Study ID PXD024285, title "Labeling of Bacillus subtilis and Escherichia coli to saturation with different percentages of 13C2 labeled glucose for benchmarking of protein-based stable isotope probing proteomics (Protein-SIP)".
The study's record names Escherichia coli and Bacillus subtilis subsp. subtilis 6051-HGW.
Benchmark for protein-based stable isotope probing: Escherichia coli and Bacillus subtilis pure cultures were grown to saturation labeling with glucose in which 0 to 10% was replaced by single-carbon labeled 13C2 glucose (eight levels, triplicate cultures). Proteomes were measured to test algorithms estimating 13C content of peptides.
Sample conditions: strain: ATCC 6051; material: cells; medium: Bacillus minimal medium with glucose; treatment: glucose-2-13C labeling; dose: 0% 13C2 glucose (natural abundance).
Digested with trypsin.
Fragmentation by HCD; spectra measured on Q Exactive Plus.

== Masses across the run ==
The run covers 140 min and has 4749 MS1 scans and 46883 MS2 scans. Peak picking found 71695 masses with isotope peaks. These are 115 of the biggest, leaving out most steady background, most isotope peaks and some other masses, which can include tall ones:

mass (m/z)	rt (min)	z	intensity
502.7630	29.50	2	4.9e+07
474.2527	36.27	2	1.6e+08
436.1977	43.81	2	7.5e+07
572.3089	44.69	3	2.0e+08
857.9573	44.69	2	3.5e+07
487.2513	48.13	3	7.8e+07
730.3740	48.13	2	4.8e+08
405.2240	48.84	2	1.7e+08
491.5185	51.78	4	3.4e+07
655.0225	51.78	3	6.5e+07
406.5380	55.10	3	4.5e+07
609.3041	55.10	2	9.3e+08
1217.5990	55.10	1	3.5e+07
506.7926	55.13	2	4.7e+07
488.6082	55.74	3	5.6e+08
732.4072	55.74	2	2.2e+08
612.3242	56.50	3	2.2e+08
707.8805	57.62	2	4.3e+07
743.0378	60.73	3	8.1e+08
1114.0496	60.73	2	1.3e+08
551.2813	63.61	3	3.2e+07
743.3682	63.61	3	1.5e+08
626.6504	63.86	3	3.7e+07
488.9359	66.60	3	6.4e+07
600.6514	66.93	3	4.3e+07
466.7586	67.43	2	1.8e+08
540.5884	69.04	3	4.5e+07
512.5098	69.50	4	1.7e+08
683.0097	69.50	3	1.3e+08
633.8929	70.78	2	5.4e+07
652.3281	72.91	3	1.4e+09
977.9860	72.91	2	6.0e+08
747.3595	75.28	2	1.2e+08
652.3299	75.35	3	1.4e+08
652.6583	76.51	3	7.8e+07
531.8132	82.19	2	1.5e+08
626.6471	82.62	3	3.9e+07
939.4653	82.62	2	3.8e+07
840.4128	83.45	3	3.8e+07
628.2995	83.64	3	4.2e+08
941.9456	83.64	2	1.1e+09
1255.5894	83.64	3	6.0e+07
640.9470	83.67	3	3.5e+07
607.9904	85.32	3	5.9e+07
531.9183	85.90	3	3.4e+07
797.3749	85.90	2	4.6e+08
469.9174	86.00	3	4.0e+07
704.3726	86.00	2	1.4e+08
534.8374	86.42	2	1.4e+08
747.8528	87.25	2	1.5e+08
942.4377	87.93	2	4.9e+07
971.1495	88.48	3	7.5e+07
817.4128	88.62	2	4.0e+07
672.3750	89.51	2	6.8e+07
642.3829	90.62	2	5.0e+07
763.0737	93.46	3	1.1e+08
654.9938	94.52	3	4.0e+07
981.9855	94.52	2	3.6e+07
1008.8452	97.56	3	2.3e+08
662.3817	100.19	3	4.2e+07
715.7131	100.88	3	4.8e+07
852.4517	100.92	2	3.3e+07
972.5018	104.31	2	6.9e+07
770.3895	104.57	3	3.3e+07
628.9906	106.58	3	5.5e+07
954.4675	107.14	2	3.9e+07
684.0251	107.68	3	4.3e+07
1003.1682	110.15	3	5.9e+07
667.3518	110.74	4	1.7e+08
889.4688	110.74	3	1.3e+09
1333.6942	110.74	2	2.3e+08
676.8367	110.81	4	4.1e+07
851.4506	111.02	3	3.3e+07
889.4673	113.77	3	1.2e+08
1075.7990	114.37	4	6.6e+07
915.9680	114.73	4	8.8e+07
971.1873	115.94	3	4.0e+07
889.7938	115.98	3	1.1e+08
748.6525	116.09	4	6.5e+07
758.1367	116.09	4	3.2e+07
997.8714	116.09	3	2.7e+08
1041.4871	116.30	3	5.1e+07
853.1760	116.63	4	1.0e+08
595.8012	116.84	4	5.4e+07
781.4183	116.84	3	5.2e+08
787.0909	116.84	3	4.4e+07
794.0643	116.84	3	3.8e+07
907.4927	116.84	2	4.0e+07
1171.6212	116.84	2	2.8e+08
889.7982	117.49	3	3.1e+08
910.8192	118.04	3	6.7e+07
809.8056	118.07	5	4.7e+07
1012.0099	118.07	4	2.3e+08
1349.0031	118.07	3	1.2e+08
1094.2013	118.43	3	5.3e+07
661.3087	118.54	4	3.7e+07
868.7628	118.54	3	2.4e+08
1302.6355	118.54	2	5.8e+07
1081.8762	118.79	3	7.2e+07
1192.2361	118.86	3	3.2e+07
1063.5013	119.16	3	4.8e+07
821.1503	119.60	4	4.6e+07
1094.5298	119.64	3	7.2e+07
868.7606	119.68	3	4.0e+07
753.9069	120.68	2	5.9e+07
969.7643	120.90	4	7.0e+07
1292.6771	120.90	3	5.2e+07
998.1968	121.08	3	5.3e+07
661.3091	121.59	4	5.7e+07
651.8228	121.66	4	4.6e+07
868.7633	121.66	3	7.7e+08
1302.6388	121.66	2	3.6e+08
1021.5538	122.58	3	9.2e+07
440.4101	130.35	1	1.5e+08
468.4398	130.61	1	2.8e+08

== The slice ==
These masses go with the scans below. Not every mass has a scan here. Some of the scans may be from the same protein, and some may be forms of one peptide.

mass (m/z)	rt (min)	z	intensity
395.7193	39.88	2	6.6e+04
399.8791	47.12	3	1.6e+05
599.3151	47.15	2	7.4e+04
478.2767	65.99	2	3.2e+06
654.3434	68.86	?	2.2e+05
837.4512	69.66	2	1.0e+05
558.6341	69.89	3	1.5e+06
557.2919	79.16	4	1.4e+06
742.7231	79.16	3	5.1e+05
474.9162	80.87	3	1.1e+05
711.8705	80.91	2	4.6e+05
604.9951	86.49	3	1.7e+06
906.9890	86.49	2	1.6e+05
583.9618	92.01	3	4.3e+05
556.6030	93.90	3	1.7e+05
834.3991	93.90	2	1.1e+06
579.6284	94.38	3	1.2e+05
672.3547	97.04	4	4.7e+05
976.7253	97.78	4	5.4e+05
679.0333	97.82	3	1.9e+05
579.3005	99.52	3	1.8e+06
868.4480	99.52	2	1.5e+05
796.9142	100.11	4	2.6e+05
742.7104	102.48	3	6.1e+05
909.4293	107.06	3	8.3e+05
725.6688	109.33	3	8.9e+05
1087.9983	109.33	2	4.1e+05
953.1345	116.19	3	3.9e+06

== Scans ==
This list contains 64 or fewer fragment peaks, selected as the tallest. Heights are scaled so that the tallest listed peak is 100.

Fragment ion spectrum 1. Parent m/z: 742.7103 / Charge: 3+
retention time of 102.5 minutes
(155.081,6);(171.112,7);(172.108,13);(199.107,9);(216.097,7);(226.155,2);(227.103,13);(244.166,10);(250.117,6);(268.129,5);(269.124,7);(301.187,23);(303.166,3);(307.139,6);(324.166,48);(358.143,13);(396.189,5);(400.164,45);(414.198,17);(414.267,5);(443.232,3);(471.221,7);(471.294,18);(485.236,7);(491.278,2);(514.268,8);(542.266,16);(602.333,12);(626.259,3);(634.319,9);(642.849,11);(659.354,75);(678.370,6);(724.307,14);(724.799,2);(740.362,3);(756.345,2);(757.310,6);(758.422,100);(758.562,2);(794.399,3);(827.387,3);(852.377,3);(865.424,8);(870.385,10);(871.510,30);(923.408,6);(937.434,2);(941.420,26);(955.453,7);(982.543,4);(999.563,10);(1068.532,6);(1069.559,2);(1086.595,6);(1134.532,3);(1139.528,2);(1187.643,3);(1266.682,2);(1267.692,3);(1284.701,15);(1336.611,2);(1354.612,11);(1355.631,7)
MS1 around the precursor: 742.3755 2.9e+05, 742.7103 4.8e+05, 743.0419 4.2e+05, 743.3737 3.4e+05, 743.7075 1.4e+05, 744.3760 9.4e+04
Fragment assignments: none made
Sequence: unassigned

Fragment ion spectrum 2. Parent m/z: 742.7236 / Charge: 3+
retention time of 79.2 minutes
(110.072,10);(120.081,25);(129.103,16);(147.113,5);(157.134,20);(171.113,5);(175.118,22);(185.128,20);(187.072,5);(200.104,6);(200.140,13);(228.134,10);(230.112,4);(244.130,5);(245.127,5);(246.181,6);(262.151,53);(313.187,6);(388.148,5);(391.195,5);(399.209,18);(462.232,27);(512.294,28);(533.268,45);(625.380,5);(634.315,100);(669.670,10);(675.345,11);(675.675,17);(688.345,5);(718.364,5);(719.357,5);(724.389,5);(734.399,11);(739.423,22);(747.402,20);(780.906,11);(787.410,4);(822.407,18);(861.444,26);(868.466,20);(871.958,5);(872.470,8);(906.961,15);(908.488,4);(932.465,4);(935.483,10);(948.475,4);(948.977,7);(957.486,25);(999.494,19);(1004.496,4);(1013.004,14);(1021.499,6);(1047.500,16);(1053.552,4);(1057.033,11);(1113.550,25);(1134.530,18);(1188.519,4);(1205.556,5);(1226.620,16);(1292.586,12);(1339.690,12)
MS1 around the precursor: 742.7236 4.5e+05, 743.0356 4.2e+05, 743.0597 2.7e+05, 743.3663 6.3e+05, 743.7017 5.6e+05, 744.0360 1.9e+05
Fragment assignments: {"y1": 175.118, "y2": 262.151, "y3": 399.209, "y4": 512.294, "y5": 625.380, "y6": 739.423, "y7": 868.466, "y8": 999.494, "y9": 1113.550, "y10": 1226.620, "y11": 1339.690, "y12++": 734.399, "y15++": 906.961, "y16++": 957.486, "y18++": 1057.033, "b2": 185.128, "b3": 313.187, "y2-NH3": 245.127, "y16-H2O++": 948.475, "y16-NH3++": 948.977, "y17-NH3++": 1013.004, "a2": 157.134, "internal-AQ": 200.104, "internal-LN-CO": 200.140, "internal-LN": 228.134, "internal-QT": 230.112, "internal-DK": 244.130, "immonium H": 110.072}
Sequence: IAQTETDKLLNMENILHSR
Confidence: firm, 99%
Apparently also in the isolation window: LEHTINNLSASGENLTAAESR, 3+, precursor 743.04. Ions: y3 391.195, y4 462.232, y5 533.268, y6 634.315, y7 747.402, b7 822.407, y8 861.444, y10 1047.500, y11 1134.530

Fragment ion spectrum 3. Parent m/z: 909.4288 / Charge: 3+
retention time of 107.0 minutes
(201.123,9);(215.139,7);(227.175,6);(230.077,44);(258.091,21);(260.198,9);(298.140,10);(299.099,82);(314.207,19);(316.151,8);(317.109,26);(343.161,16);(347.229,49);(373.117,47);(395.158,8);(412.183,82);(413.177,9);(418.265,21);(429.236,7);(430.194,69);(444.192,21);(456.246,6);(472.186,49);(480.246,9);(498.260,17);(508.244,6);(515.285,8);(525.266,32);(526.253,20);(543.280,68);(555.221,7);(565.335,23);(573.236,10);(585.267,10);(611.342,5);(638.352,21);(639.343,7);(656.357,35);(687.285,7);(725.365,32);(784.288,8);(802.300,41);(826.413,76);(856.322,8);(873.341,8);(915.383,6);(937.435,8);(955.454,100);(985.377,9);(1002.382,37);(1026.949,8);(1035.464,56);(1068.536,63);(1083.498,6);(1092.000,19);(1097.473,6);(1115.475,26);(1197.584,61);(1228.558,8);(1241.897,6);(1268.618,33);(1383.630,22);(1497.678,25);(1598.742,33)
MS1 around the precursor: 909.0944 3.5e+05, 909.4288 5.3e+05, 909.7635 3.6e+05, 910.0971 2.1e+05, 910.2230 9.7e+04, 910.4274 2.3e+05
Fragment assignments: {"y2": 260.198, "y3": 347.229, "y4": 418.265, "y5": 565.335, "y6": 725.365, "y7": 826.413, "y8": 955.454, "y9": 1068.536, "y10": 1197.584, "y11": 1268.618, "y12": 1383.630, "y13": 1497.678, "y14": 1598.742, "y18++": 1035.464, "y19++": 1092.000, "b2": 230.077, "b3": 317.109, "b4": 430.194, "b5": 543.280, "b6": 656.357, "y4-NH3++": 201.123, "y8-H2O": 937.435, "y18-NH3++": 1026.949, "y19-NH3++": 1083.498, "b3-H2O": 299.099, "b4-H2O": 412.183, "b5-H2O": 525.266, "b5-NH3": 526.253, "b6-H2O": 638.352, "b6-NH3": 639.343, "a5": 515.285, "internal-II": 227.175, "internal-PC[Carbamidomethyl]": 258.091, "internal-DSI-H2O": 298.140, "internal-SII": 314.207, "internal-DSI": 316.151, "internal-PC[Carbamidomethyl]D": 373.117, "internal-DSII": 429.236, "internal-PC[Carbamidomethyl]DV": 472.186, "internal-PC[Carbamidomethyl]DVT": 573.236}
Sequence: NDSIILPC[Carbamidomethyl]DVTNDAEIETC[Carbamidomethyl]FASIK selected as M+1
Confidence: firm, 99%

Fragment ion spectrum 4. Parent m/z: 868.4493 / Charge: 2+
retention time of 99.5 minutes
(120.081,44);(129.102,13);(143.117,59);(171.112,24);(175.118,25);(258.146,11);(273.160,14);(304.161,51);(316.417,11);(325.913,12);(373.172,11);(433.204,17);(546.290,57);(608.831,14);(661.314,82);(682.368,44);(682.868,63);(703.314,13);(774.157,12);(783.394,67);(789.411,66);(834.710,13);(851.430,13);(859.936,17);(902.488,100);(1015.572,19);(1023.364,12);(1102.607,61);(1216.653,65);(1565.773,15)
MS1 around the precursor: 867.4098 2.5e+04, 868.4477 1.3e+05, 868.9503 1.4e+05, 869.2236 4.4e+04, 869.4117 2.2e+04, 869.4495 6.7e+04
Fragment assignments: {"y1": 175.118, "y2": 304.161, "y3": 433.204, "y4": 546.290, "y5": 661.314, "y6": 789.411, "y7": 902.488, "y8": 1015.572, "y9": 1102.607, "y10": 1216.653, "y10++": 608.831, "y11++": 682.368, "y13": 1565.773, "y13++": 783.394, "b2": 171.112, "b3": 258.146, "b4": 373.172, "b7-H2O": 703.314, "a2": 143.117, "precursor-NH3++": 859.936, "immonium F": 120.081, "y11++ 13C": 682.868}
Sequence: GISDFNSILKDIEER
Confidence: firm, 99%

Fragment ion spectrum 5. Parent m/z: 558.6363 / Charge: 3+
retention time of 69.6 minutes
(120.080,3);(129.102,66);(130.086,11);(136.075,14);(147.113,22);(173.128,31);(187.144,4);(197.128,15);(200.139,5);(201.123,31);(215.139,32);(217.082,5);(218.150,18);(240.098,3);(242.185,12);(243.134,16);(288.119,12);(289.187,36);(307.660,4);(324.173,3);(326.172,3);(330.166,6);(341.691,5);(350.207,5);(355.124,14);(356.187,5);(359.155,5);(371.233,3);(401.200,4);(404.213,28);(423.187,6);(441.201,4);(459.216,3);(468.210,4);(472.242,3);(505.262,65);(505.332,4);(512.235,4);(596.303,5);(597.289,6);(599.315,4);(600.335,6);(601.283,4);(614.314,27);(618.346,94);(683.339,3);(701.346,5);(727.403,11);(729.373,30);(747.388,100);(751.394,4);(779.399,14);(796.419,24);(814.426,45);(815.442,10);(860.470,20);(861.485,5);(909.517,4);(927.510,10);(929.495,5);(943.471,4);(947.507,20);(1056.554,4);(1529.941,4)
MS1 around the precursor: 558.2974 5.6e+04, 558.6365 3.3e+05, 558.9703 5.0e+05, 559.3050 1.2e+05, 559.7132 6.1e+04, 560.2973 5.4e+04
Fragment assignments: {"y1": 147.113, "y2": 218.150, "y3": 289.187, "y4": 404.213, "y5": 505.262, "y6": 618.346, "y7": 747.388, "y8": 860.470, "y9": 947.507, "b2": 242.185, "b3": 371.233, "b5": 614.314, "b5++": 307.660, "b6": 727.403, "b7": 814.426, "b8": 927.510, "b9": 1056.554, "y1-H2O": 129.102, "y1-NH3": 130.086, "y2-H2O": 200.139, "y2-NH3": 201.123, "y6-H2O": 600.335, "y7-H2O": 729.373, "y9-H2O": 929.495, "b5-H2O": 596.303, "b5-NH3": 597.289, "b7-H2O": 796.419, "internal-LT-CO": 187.144, "internal-LT-H2O": 197.128, "internal-LT": 215.139, "internal-TD": 217.082, "internal-IE": 243.134, "internal-TDA": 288.119, "internal-SIE": 330.166, "internal-TDAA": 359.155, "internal-LTDA": 401.200}
Sequence: LKEQDLSIELTDAAK
Confidence: firm, 99%

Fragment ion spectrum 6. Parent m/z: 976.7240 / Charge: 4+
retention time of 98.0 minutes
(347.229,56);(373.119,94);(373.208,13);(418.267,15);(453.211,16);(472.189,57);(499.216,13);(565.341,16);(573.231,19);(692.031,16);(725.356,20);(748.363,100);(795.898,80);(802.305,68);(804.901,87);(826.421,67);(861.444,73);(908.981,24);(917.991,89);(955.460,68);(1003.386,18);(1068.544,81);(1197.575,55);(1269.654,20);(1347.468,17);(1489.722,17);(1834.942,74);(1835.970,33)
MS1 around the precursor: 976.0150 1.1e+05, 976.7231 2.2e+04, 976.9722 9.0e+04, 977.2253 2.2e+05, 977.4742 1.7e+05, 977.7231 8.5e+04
Fragment assignments: {"y3": 347.229, "y4": 418.267, "y5": 565.341, "y6": 725.356, "y7": 826.421, "y8": 955.460, "y9": 1068.544, "y10": 1197.575, "b4": 453.211, "b14++": 748.363, "b15++": 804.901, "b16++": 861.444, "b17": 1834.942, "b17++": 917.991, "y26-H2O++": 1489.722, "b15-H2O++": 795.898, "b17-H2O++": 908.981, "internal-PC[Carbamidomethyl]D": 373.119, "internal-PC[Carbamidomethyl]DV": 472.189}
Sequence: SVHELAGTLDRNDSIILPC[Carbamidomethyl]DVTNDAEIETC[Carbamidomethyl]FASIK
Confidence: good, 90%

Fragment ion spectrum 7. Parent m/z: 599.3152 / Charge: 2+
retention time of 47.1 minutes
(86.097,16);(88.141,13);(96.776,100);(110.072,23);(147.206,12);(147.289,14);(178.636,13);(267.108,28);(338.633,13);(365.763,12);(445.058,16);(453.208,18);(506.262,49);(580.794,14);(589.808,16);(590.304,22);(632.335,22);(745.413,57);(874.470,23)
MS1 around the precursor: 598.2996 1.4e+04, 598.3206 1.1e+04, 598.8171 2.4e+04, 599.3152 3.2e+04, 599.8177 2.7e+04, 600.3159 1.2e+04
Fragment assignments: {"y6": 632.335, "y7": 745.413, "y8": 874.470, "y9++": 506.262, "b4": 453.208, "precursor-H2O++": 590.304, "internal-HE": 267.108, "immonium L/I": 86.097, "immonium H": 110.072}
Sequence: SVHELAGTLDR
Confidence: good, 90%

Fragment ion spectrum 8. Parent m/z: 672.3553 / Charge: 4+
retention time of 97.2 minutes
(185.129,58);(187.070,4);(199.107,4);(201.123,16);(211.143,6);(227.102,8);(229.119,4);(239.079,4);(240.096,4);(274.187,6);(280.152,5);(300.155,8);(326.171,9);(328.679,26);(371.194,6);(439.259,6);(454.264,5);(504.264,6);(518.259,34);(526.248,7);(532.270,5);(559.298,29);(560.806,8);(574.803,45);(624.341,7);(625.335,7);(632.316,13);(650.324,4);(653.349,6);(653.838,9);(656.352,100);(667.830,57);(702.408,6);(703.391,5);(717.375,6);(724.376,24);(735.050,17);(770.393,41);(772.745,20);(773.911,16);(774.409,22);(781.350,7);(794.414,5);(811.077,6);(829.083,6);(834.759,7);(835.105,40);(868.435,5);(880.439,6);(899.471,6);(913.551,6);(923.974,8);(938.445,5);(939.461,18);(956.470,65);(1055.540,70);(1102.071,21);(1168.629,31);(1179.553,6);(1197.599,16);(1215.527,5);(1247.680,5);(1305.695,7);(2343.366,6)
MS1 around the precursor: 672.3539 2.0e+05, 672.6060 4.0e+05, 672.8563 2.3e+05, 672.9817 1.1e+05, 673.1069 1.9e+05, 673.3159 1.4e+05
Fragment assignments: {"y4": 559.298, "y4++": 280.152, "y5": 656.352, "y5++": 328.679, "y6": 770.393, "y7": 956.470, "y8": 1055.540, "y9": 1168.629, "y10": 1305.695, "y10++": 653.349, "y18++": 1102.071, "y18+++": 735.050, "y19+++": 772.745, "y20+++": 811.077, "y21+++": 834.759, "b2": 185.129, "b4": 371.194, "y7-NH3": 939.461, "b21-NH3++": 1197.599, "internal-AD": 187.070, "internal-PE-CO": 199.107, "internal-DL-CO": 201.123, "internal-LP": 211.143, "internal-PE": 227.102, "internal-DL": 229.119, "internal-LAD": 300.155, "internal-DLP": 326.171, "internal-PEVK": 454.264}
Sequence: ALADLPEVKDTEVHIVWNPPWTR
Confidence: firm, 99%

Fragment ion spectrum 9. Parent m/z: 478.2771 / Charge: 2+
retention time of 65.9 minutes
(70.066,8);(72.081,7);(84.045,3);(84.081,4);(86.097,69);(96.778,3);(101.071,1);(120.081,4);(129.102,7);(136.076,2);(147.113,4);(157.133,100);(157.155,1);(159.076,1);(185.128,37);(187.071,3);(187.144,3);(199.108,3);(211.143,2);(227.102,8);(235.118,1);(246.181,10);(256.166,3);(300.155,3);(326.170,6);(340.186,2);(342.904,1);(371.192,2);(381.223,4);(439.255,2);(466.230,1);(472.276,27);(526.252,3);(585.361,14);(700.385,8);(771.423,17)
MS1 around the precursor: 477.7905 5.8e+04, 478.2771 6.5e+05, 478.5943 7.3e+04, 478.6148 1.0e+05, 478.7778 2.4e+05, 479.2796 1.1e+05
Fragment assignments: {"y1": 147.113, "y2": 246.181, "y4": 472.276, "y5": 585.361, "y6": 700.385, "y7": 771.423, "b2": 185.128, "b3": 256.166, "b4": 371.192, "y1-H2O": 129.102, "a2": 157.133, "internal-AD-CO": 159.076, "internal-AD": 187.071, "internal-PE-CO": 199.108, "internal-LP": 211.143, "internal-PE": 227.102, "internal-LAD": 300.155, "internal-DLP": 326.170, "internal-LPE": 340.186, "internal-LPEV": 439.255, "immonium P": 70.066, "immonium V": 72.081, "immonium E-H2O": 84.045, "immonium K-NH3": 84.081, "immonium L/I": 86.097}
Sequence: ALADLPEVK
Confidence: firm, 99%

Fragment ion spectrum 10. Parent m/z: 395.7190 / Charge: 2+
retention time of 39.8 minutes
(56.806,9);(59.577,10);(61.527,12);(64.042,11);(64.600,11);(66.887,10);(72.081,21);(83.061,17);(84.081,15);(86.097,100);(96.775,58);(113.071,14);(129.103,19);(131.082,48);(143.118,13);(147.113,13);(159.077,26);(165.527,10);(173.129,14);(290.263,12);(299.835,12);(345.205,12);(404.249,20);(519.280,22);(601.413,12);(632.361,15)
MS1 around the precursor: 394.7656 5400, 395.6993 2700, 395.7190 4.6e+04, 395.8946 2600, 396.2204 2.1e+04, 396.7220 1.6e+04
Fragment assignments: {"y1": 147.113, "y4": 404.249, "y5": 519.280, "y6": 632.361, "b2": 159.077, "y1-H2O": 129.103, "a2": 131.082, "immonium V": 72.081, "immonium K-NH3": 84.081, "immonium L/I": 86.097}
Sequence: ASLDASVK
Confidence: good, 85%
Alternatives: anything else - speculative, 15%

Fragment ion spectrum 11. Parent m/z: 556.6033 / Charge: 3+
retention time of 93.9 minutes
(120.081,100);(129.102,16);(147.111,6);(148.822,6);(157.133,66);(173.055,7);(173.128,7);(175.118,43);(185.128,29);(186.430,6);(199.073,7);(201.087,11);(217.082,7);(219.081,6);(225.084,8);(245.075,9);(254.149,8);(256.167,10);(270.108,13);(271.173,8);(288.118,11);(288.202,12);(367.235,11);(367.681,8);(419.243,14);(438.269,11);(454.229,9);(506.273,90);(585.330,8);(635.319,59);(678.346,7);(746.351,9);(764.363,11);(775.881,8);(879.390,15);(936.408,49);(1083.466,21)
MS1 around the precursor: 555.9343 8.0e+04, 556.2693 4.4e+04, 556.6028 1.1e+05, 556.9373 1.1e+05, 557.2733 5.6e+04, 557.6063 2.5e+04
Fragment assignments: {"y1": 175.118, "y2": 288.202, "y3": 419.243, "y4": 506.273, "y5": 635.319, "y6": 764.363, "y7": 879.390, "y8": 936.408, "y9": 1083.466, "b2": 185.128, "b3": 256.167, "b6": 585.330, "y2-NH3": 271.173, "y6-H2O": 746.351, "b5-H2O": 454.229, "a2": 157.133, "internal-GD": 173.055, "internal-ES-H2O": 199.073, "internal-AE": 201.087, "internal-ES": 217.082, "internal-SM": 219.081, "internal-DE": 245.075, "internal-AES-H2O": 270.108, "internal-AES": 288.118, "immonium F": 120.081}
Sequence: ALAESIFGDEESMIR
Confidence: firm, 99%

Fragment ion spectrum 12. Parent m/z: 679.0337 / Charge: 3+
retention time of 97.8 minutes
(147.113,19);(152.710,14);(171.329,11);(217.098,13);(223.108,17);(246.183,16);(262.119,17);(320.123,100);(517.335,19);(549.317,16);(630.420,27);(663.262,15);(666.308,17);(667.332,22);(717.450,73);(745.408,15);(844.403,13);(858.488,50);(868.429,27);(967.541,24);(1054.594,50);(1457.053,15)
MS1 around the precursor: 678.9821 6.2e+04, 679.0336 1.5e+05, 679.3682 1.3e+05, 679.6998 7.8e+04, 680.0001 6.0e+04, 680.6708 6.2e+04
Fragment assignments: {"y1": 147.113, "y2": 246.183, "y5": 517.335, "y6": 630.420, "y7": 717.450, "y9": 967.541, "y14++": 745.408, "y16++": 858.488, "b3": 320.123, "b8": 868.429}
Sequence: DGFLLAHNISSYSLTAVVK
Confidence: firm, 99%

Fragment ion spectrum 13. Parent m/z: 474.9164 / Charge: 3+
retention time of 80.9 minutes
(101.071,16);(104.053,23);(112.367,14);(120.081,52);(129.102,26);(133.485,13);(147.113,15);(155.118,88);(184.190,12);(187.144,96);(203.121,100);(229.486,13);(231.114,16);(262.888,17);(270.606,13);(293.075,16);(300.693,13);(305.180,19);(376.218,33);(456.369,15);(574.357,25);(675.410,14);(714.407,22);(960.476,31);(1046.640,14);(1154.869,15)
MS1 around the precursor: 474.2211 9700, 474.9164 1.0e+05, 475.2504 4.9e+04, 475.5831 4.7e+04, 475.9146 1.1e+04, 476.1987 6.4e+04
Fragment assignments: {"y1": 147.113, "y3": 305.180, "y4": 376.218, "y6": 574.357, "y7": 675.410, "b2": 231.114, "y1-H2O": 129.102, "y8-H2O": 714.407, "y10-H2O": 960.476, "a2": 203.121, "immonium M": 104.053}
Sequence: VMTLDMGTVVAGTK
Confidence: good, 90%

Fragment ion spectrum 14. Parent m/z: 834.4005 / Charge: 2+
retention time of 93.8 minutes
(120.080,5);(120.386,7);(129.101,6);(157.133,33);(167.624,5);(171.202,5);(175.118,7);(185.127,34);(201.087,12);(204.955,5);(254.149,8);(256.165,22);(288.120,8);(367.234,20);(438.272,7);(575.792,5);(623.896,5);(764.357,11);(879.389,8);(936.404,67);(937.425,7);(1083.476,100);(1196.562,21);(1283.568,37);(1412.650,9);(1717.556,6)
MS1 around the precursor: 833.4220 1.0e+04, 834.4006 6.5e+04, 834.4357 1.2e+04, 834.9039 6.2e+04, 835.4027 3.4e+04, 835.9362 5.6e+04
Same neutral mass as scan 11, in a different charge state and at about the same time. The peaks in common include scan 11's b2, b3, y1, y6, y7, y8 and y9.
Fragment assignments: {"y1": 175.118, "y6": 764.357, "y7": 879.389, "y8": 936.404, "y9": 1083.476, "y10": 1196.562, "y12": 1412.650, "b2": 185.127, "b3": 256.165, "a2": 157.133, "internal-AE": 201.087, "internal-AES": 288.120, "immonium F": 120.080}
Sequence: ALAESIFGDEESMIR
Confidence: firm, 99%

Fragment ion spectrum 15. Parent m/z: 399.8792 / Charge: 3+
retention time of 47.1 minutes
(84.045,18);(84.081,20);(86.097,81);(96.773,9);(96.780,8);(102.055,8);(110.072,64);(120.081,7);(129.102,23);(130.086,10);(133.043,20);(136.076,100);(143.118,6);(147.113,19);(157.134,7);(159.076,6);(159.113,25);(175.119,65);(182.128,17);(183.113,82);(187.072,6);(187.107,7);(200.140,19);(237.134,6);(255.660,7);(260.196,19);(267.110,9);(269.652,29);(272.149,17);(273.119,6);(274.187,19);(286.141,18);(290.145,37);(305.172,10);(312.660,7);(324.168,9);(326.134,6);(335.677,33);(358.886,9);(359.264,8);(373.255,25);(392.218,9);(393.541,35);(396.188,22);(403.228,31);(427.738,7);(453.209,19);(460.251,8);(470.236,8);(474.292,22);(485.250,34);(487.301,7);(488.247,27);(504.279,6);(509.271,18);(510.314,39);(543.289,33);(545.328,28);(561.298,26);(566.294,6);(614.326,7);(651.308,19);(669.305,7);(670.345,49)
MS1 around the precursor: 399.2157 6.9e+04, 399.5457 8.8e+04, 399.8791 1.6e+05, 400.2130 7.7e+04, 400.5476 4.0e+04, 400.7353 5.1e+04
Fragment assignments: {"y1": 175.119, "y2": 290.145, "y3": 403.228, "y4": 504.279, "y5": 561.298, "b2": 187.107, "b3": 324.168, "b4": 453.209, "b5": 566.294, "y2-NH3": 273.119, "y5-H2O": 543.289, "y5-H2O++": 272.149, "y6-H2O": 614.326, "a2": 159.113, "immonium E-H2O": 84.045, "immonium L/I": 86.097, "immonium E": 102.055, "immonium H": 110.072}
Sequence: SVHELAGTLDR
Confidence: firm, 99%
Apparently also in the isolation window: TRETYADVIK, 3+, precursor 399.22. Ions: y1 147.113, y2 260.196, y3 359.264, y4 474.292, b4 488.247, y5 545.328, b5 651.308

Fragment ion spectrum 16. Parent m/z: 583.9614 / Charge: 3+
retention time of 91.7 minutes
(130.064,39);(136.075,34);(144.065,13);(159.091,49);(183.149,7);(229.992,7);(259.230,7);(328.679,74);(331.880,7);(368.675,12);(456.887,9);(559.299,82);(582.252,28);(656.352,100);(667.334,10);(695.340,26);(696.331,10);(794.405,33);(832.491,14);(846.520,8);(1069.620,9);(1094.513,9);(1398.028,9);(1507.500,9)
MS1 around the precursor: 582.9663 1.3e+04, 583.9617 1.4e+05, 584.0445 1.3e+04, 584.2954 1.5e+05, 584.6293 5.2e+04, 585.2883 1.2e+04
Relative to scan 8, the neutral mass is about 936.53 Da lighter. Recurring here: scan 8's y4, y5 and y5++.
Fragment assignments: {"y4": 559.299, "y5": 656.352, "y5++": 328.679, "b5": 582.252, "b6": 695.340, "b7": 794.405, "immonium W": 159.091}
Sequence: DTEVHIVWNPPWTR
Confidence: good, 90%

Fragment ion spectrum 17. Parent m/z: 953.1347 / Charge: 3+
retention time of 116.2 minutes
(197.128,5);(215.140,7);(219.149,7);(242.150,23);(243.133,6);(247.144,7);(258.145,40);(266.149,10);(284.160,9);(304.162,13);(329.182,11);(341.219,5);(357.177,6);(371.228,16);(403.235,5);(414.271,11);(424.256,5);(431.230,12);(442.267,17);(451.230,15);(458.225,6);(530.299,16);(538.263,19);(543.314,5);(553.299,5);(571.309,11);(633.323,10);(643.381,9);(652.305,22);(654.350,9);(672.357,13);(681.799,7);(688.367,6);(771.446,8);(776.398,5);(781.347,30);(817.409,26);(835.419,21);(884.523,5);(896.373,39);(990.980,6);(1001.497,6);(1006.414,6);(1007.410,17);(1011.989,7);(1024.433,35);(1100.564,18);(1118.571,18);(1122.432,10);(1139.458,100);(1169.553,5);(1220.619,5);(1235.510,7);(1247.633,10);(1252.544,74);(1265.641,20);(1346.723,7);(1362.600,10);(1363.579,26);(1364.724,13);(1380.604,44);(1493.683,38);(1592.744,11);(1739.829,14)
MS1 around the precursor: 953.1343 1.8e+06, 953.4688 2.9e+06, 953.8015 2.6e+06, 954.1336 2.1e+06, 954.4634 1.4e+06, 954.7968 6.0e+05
Fragment assignments: {"y2": 304.162, "y3": 451.230, "y4": 538.263, "y5": 652.305, "y6": 781.347, "y7": 896.373, "y8": 1024.433, "y9": 1139.458, "y10": 1252.544, "y11": 1380.604, "y12": 1493.683, "y13": 1592.744, "y14": 1739.829, "y17++": 1011.989, "b3": 258.145, "b4": 371.228, "b5": 442.267, "b6": 571.309, "b7": 672.357, "b8": 835.419, "b11": 1118.571, "b12": 1265.641, "y8-H2O": 1006.414, "y8-NH3": 1007.410, "y9-NH3": 1122.432, "y10-NH3": 1235.510, "y11-H2O": 1362.600, "y11-NH3": 1363.579, "y11-H2O++": 681.799, "b5-H2O": 424.256, "b6-H2O": 553.299, "b7-H2O": 654.350, "b8-H2O": 817.409, "b10-H2O": 1001.497, "b11-H2O": 1100.564, "b12-H2O": 1247.633, "a5": 414.271, "a6": 543.314, "internal-VF-CO": 219.149, "internal-IQ": 242.150, "internal-VF": 247.144, "internal-PSV-H2O": 266.149, "internal-PSV": 284.160, "internal-VIQ": 341.219, "internal-QLD": 357.177, "internal-PSVF": 431.230, "internal-PSVFV": 530.299, "internal-PSVFVI": 643.381}
Sequence: SGILAETYPSVFVIQLDQDENSFER
Confidence: firm, 99%

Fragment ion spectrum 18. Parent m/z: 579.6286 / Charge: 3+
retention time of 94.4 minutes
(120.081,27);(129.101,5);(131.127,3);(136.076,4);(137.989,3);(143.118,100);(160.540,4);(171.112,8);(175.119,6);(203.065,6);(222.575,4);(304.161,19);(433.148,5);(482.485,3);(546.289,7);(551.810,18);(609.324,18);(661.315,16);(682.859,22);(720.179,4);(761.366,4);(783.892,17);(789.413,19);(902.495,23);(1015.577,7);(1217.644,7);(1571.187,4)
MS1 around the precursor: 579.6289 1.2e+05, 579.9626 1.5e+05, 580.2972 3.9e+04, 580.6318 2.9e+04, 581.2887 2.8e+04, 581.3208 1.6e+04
Relative to scan 4, this peptide measures about 0.98 Da heavier. The peaks in common include scan 4's b2, y1, y2, y4, y5, y6, y7 and y8. Moved by the same mass, divided by the ion's charge: that scan's y10 to 1217.644, y10++ to 609.324, y11++ to 682.859, y13++ to 783.892.
Fragment assignments: {"y1": 175.119, "y2": 304.161, "y4": 546.289, "y5": 661.315, "y6": 789.413, "y7": 902.495, "y8": 1015.577, "y9++": 551.810, "y10": 1217.644, "y10++": 609.324, "y11++": 682.859, "y13++": 783.892, "b2": 171.112, "a2": 143.118, "internal-SD": 203.065, "immonium F": 120.081}
Sequence: GISDFN[Deamidated]SILKDIEER
Confidence: firm, 99%

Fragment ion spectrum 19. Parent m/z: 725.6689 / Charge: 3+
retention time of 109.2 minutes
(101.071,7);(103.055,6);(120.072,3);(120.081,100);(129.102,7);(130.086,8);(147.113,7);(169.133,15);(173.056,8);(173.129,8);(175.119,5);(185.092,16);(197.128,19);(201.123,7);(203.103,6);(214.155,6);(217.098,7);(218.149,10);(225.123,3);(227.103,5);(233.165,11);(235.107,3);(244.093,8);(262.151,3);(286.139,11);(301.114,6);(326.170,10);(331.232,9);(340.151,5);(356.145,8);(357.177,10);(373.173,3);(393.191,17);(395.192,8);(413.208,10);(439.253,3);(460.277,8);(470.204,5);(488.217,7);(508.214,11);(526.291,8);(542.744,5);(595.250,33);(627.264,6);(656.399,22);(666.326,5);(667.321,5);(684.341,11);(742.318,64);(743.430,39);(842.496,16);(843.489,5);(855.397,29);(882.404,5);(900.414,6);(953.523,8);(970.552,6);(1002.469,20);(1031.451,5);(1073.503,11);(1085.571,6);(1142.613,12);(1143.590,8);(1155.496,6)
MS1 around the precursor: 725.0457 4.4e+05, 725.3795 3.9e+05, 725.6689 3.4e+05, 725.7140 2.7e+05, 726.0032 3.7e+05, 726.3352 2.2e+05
Fragment assignments: {"y1": 175.119, "y2": 262.151, "y3": 393.191, "y4": 508.214, "y5": 595.250, "y6": 742.318, "y7": 855.397, "y8": 1002.469, "y9": 1073.503, "b2": 203.103, "b10": 1031.451, "b2-H2O": 185.092, "b3-H2O": 286.139, "internal-GD": 173.056, "internal-FS-H2O": 217.098, "internal-PE": 227.103, "internal-FS": 235.107, "internal-PEE": 356.145, "internal-VGDT": 373.173, "internal-PEEVGD": 627.264, "immonium F": 120.081}
Sequence: TTTPEEVGDTAAFLFSDMSR
Confidence: firm, 99%
Apparently also in the isolation window: QLDMPVFSLGDQVSPVEIAK, 3+, precursor 725.05. Ions: y1 147.113, y2 218.149, y3 331.232, b3 357.177, y4 460.277, b4 488.217, y6 656.399, b6 684.341, y7 743.430, y8 842.496, y9 970.552

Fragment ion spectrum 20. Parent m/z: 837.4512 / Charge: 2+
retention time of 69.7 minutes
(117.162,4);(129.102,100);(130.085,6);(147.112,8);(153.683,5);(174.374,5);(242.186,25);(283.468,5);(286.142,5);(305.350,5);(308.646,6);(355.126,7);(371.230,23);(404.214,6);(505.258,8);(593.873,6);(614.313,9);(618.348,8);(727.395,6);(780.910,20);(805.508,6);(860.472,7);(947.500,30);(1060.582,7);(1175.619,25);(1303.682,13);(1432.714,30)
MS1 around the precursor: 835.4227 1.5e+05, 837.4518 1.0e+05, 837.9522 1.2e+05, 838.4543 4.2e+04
The same neutral mass as scan 5, in a different charge state and at about the same time. The peaks in common include that scan's b5, b6, y1, y4, y5, y6, y8 and y9.
Fragment assignments: {"y1": 147.112, "y4": 404.214, "y5": 505.258, "y6": 618.348, "y8": 860.472, "y9": 947.500, "y10": 1060.582, "y11": 1175.619, "y12": 1303.682, "y13": 1432.714, "y14++": 780.910, "b2": 242.186, "b3": 371.230, "b5": 614.313, "b6": 727.395, "y1-H2O": 129.102, "y1-NH3": 130.085}
Sequence: LKEQDLSIELTDAAK
Confidence: firm, 99%

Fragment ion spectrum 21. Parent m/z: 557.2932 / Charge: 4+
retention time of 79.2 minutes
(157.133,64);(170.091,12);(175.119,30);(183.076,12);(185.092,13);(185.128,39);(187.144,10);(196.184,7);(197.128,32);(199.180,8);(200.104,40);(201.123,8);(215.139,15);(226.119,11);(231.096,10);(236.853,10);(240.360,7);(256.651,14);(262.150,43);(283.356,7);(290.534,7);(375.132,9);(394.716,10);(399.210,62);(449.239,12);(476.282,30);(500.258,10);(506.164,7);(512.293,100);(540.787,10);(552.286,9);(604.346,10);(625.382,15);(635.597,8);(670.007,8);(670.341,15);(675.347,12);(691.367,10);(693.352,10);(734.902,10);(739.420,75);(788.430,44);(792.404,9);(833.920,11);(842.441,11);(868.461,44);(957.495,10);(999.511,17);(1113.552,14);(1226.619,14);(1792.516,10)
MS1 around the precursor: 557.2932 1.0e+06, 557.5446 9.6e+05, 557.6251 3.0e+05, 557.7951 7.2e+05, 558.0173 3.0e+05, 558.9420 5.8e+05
Same neutral mass as scan 2, at another charge and at about the same time. Recurring here: that scan's y4, y5, y6, y7, y8, y9, y10 and y16++.
Fragment assignments: {"y1": 175.119, "y2": 262.150, "y3": 399.210, "y4": 512.293, "y4++": 256.651, "y5": 625.382, "y6": 739.420, "y7": 868.461, "y8": 999.511, "y8++": 500.258, "y9": 1113.552, "y10": 1226.619, "y14++": 842.441, "y16++": 957.495, "b2": 185.128, "y14-NH3++": 833.920, "b14-H2O++": 792.404, "a2": 157.133, "internal-AQ": 200.104, "internal-TE": 231.096, "internal-NME": 375.132}
Sequence: IAQTETDKLLNMENILHSR
Confidence: firm, 99%

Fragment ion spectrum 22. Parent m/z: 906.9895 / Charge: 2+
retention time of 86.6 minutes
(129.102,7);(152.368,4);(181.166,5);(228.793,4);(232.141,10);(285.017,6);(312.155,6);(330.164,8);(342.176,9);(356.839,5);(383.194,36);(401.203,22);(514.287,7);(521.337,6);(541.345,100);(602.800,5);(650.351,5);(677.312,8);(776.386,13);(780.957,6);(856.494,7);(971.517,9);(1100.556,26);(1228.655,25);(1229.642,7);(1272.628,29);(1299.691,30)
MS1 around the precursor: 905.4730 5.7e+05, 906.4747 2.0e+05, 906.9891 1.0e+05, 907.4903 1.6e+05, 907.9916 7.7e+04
Fragment assignments: {"y2": 232.141, "y5": 541.345, "y8": 856.494, "y9": 971.517, "y10": 1100.556, "y11": 1228.655, "y12": 1299.691, "y12++": 650.351, "b3": 330.164, "b4": 401.203, "b5": 514.287, "b12": 1272.628, "b3-H2O": 312.155, "b4-H2O": 383.194}
Sequence: DLTAIAKEDSLDPVIGR
Confidence: firm, 99%

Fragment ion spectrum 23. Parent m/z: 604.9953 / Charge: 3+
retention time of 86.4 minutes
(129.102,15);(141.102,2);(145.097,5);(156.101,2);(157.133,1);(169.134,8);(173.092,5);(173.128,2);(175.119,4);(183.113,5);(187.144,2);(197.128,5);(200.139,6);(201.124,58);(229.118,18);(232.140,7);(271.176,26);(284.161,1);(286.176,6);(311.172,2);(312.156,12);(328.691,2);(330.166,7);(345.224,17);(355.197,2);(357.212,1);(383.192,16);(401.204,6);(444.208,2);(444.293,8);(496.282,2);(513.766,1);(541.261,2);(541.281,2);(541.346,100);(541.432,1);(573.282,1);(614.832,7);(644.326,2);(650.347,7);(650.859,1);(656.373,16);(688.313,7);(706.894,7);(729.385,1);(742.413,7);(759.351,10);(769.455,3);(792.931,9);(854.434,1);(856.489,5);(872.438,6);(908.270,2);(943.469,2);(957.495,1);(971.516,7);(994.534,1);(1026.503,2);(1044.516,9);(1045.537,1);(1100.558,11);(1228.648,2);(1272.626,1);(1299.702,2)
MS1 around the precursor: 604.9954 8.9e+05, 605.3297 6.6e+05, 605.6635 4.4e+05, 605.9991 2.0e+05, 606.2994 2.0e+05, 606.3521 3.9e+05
Same neutral mass as scan 22, in a different charge state and at about the same time. Recurring here: that scan's y2, y5, y8, y9, y10, y11, y12 and y12++.
Fragment assignments: {"y1": 175.119, "y2": 232.140, "y3": 345.224, "y4": 444.293, "y5": 541.346, "y5++": 271.176, "y6": 656.373, "y6++": 328.691, "y7": 769.455, "y8": 856.489, "y9": 971.516, "y10": 1100.558, "y11": 1228.648, "y11++": 614.832, "y12": 1299.702, "y12++": 650.347, "y13++": 706.894, "y14++": 742.413, "y15++": 792.931, "b2": 229.118, "b3": 330.166, "b4": 401.204, "b7++": 357.212, "b9": 957.495, "b10": 1044.516, "b12": 1272.626, "b3-H2O": 312.156, "b4-H2O": 383.192, "b5-H2O": 496.282, "b10-H2O": 1026.503, "b10-H2O++": 513.766, "a2": 201.124, "internal-TA-CO": 145.097, "internal-PV-CO": 169.134, "internal-TA": 173.092, "internal-PV": 197.128, "internal-AK": 200.139, "internal-LTA": 286.176, "internal-AKED": 444.208}
Sequence: DLTAIAKEDSLDPVIGR
Confidence: firm, 99%

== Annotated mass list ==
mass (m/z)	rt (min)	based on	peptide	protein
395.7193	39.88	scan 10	ASLDASVK	fabI
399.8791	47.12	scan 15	SVHELAGTLDR	fabI
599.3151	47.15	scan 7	SVHELAGTLDR	fabI
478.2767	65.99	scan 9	ALADLPEVK	yitW
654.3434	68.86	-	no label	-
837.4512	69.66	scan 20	LKEQDLSIELTDAAK	clpC
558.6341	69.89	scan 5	LKEQDLSIELTDAAK	clpC
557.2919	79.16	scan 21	IAQTETDKLLNMENILHSR	clpC
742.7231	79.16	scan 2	IAQTETDKLLNMENILHSR	clpC
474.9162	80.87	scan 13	VMTLDMGTVVAGTK	clpC
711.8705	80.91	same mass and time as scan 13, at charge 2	VMTLDMGTVVAGTK	clpC
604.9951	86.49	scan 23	DLTAIAKEDSLDPVIGR	clpC
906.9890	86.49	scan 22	DLTAIAKEDSLDPVIGR	clpC
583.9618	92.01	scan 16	DTEVHIVWNPPWTR	yitW
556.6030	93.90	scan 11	ALAESIFGDEESMIR	clpC
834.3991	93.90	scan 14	ALAESIFGDEESMIR	clpC
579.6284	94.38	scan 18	GISDFN[Deamidated]SILKDIEER	fabI
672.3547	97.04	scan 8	ALADLPEVKDTEVHIVWNPPWTR	yitW
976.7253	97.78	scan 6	SVHELAGTLDRNDSIILPC[Carbamidomethyl]DVTNDAEIETC[Carbamidomethyl]FASIK	fabI
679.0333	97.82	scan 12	DGFLLAHNISSYSLTAVVK	fabI
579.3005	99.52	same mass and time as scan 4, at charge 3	GISDFNSILKDIEER	fabI
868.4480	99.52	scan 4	GISDFNSILKDIEER	fabI
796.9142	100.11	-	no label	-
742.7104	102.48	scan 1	no label	-
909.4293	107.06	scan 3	NDSIILPC[Carbamidomethyl]DVTNDAEIETC[Carbamidomethyl]FASIK selected as M+1	fabI
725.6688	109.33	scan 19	TTTPEEVGDTAAFLFSDMSR	fabI
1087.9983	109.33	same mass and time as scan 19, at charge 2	TTTPEEVGDTAAFLFSDMSR	fabI
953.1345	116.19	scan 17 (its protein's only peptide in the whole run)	SGILAETYPSVFVIQLDQDENSFER	veg (rests on one peptide)

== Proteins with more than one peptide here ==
- Scans 2, 5, 11, 13, 14, 20, 21, 22 and 23: 5 peptides of Negative regulator of genetic competence ClpC/MecB (clpC, P37571). These scans cover residues 169-185, 239-252, 491-509, 557-571 and 734-748 of its 810 residues.
- Scans 3, 4, 6, 7, 10, 12, 15, 18 and 19: 7 peptides of Enoyl-[acyl-carrier-protein] reductase [NADH] FabI (fabI, P54616). These scans cover residues 48-82, 113-131, 166-173, 201-215 and 221-240 of its 258 residues.
- Scans 8, 9 and 16: 3 peptides of Fe-S protein maturation auxiliary factor YitW (yitW, P70949). These scans cover residues 66-88 of its 102 residues.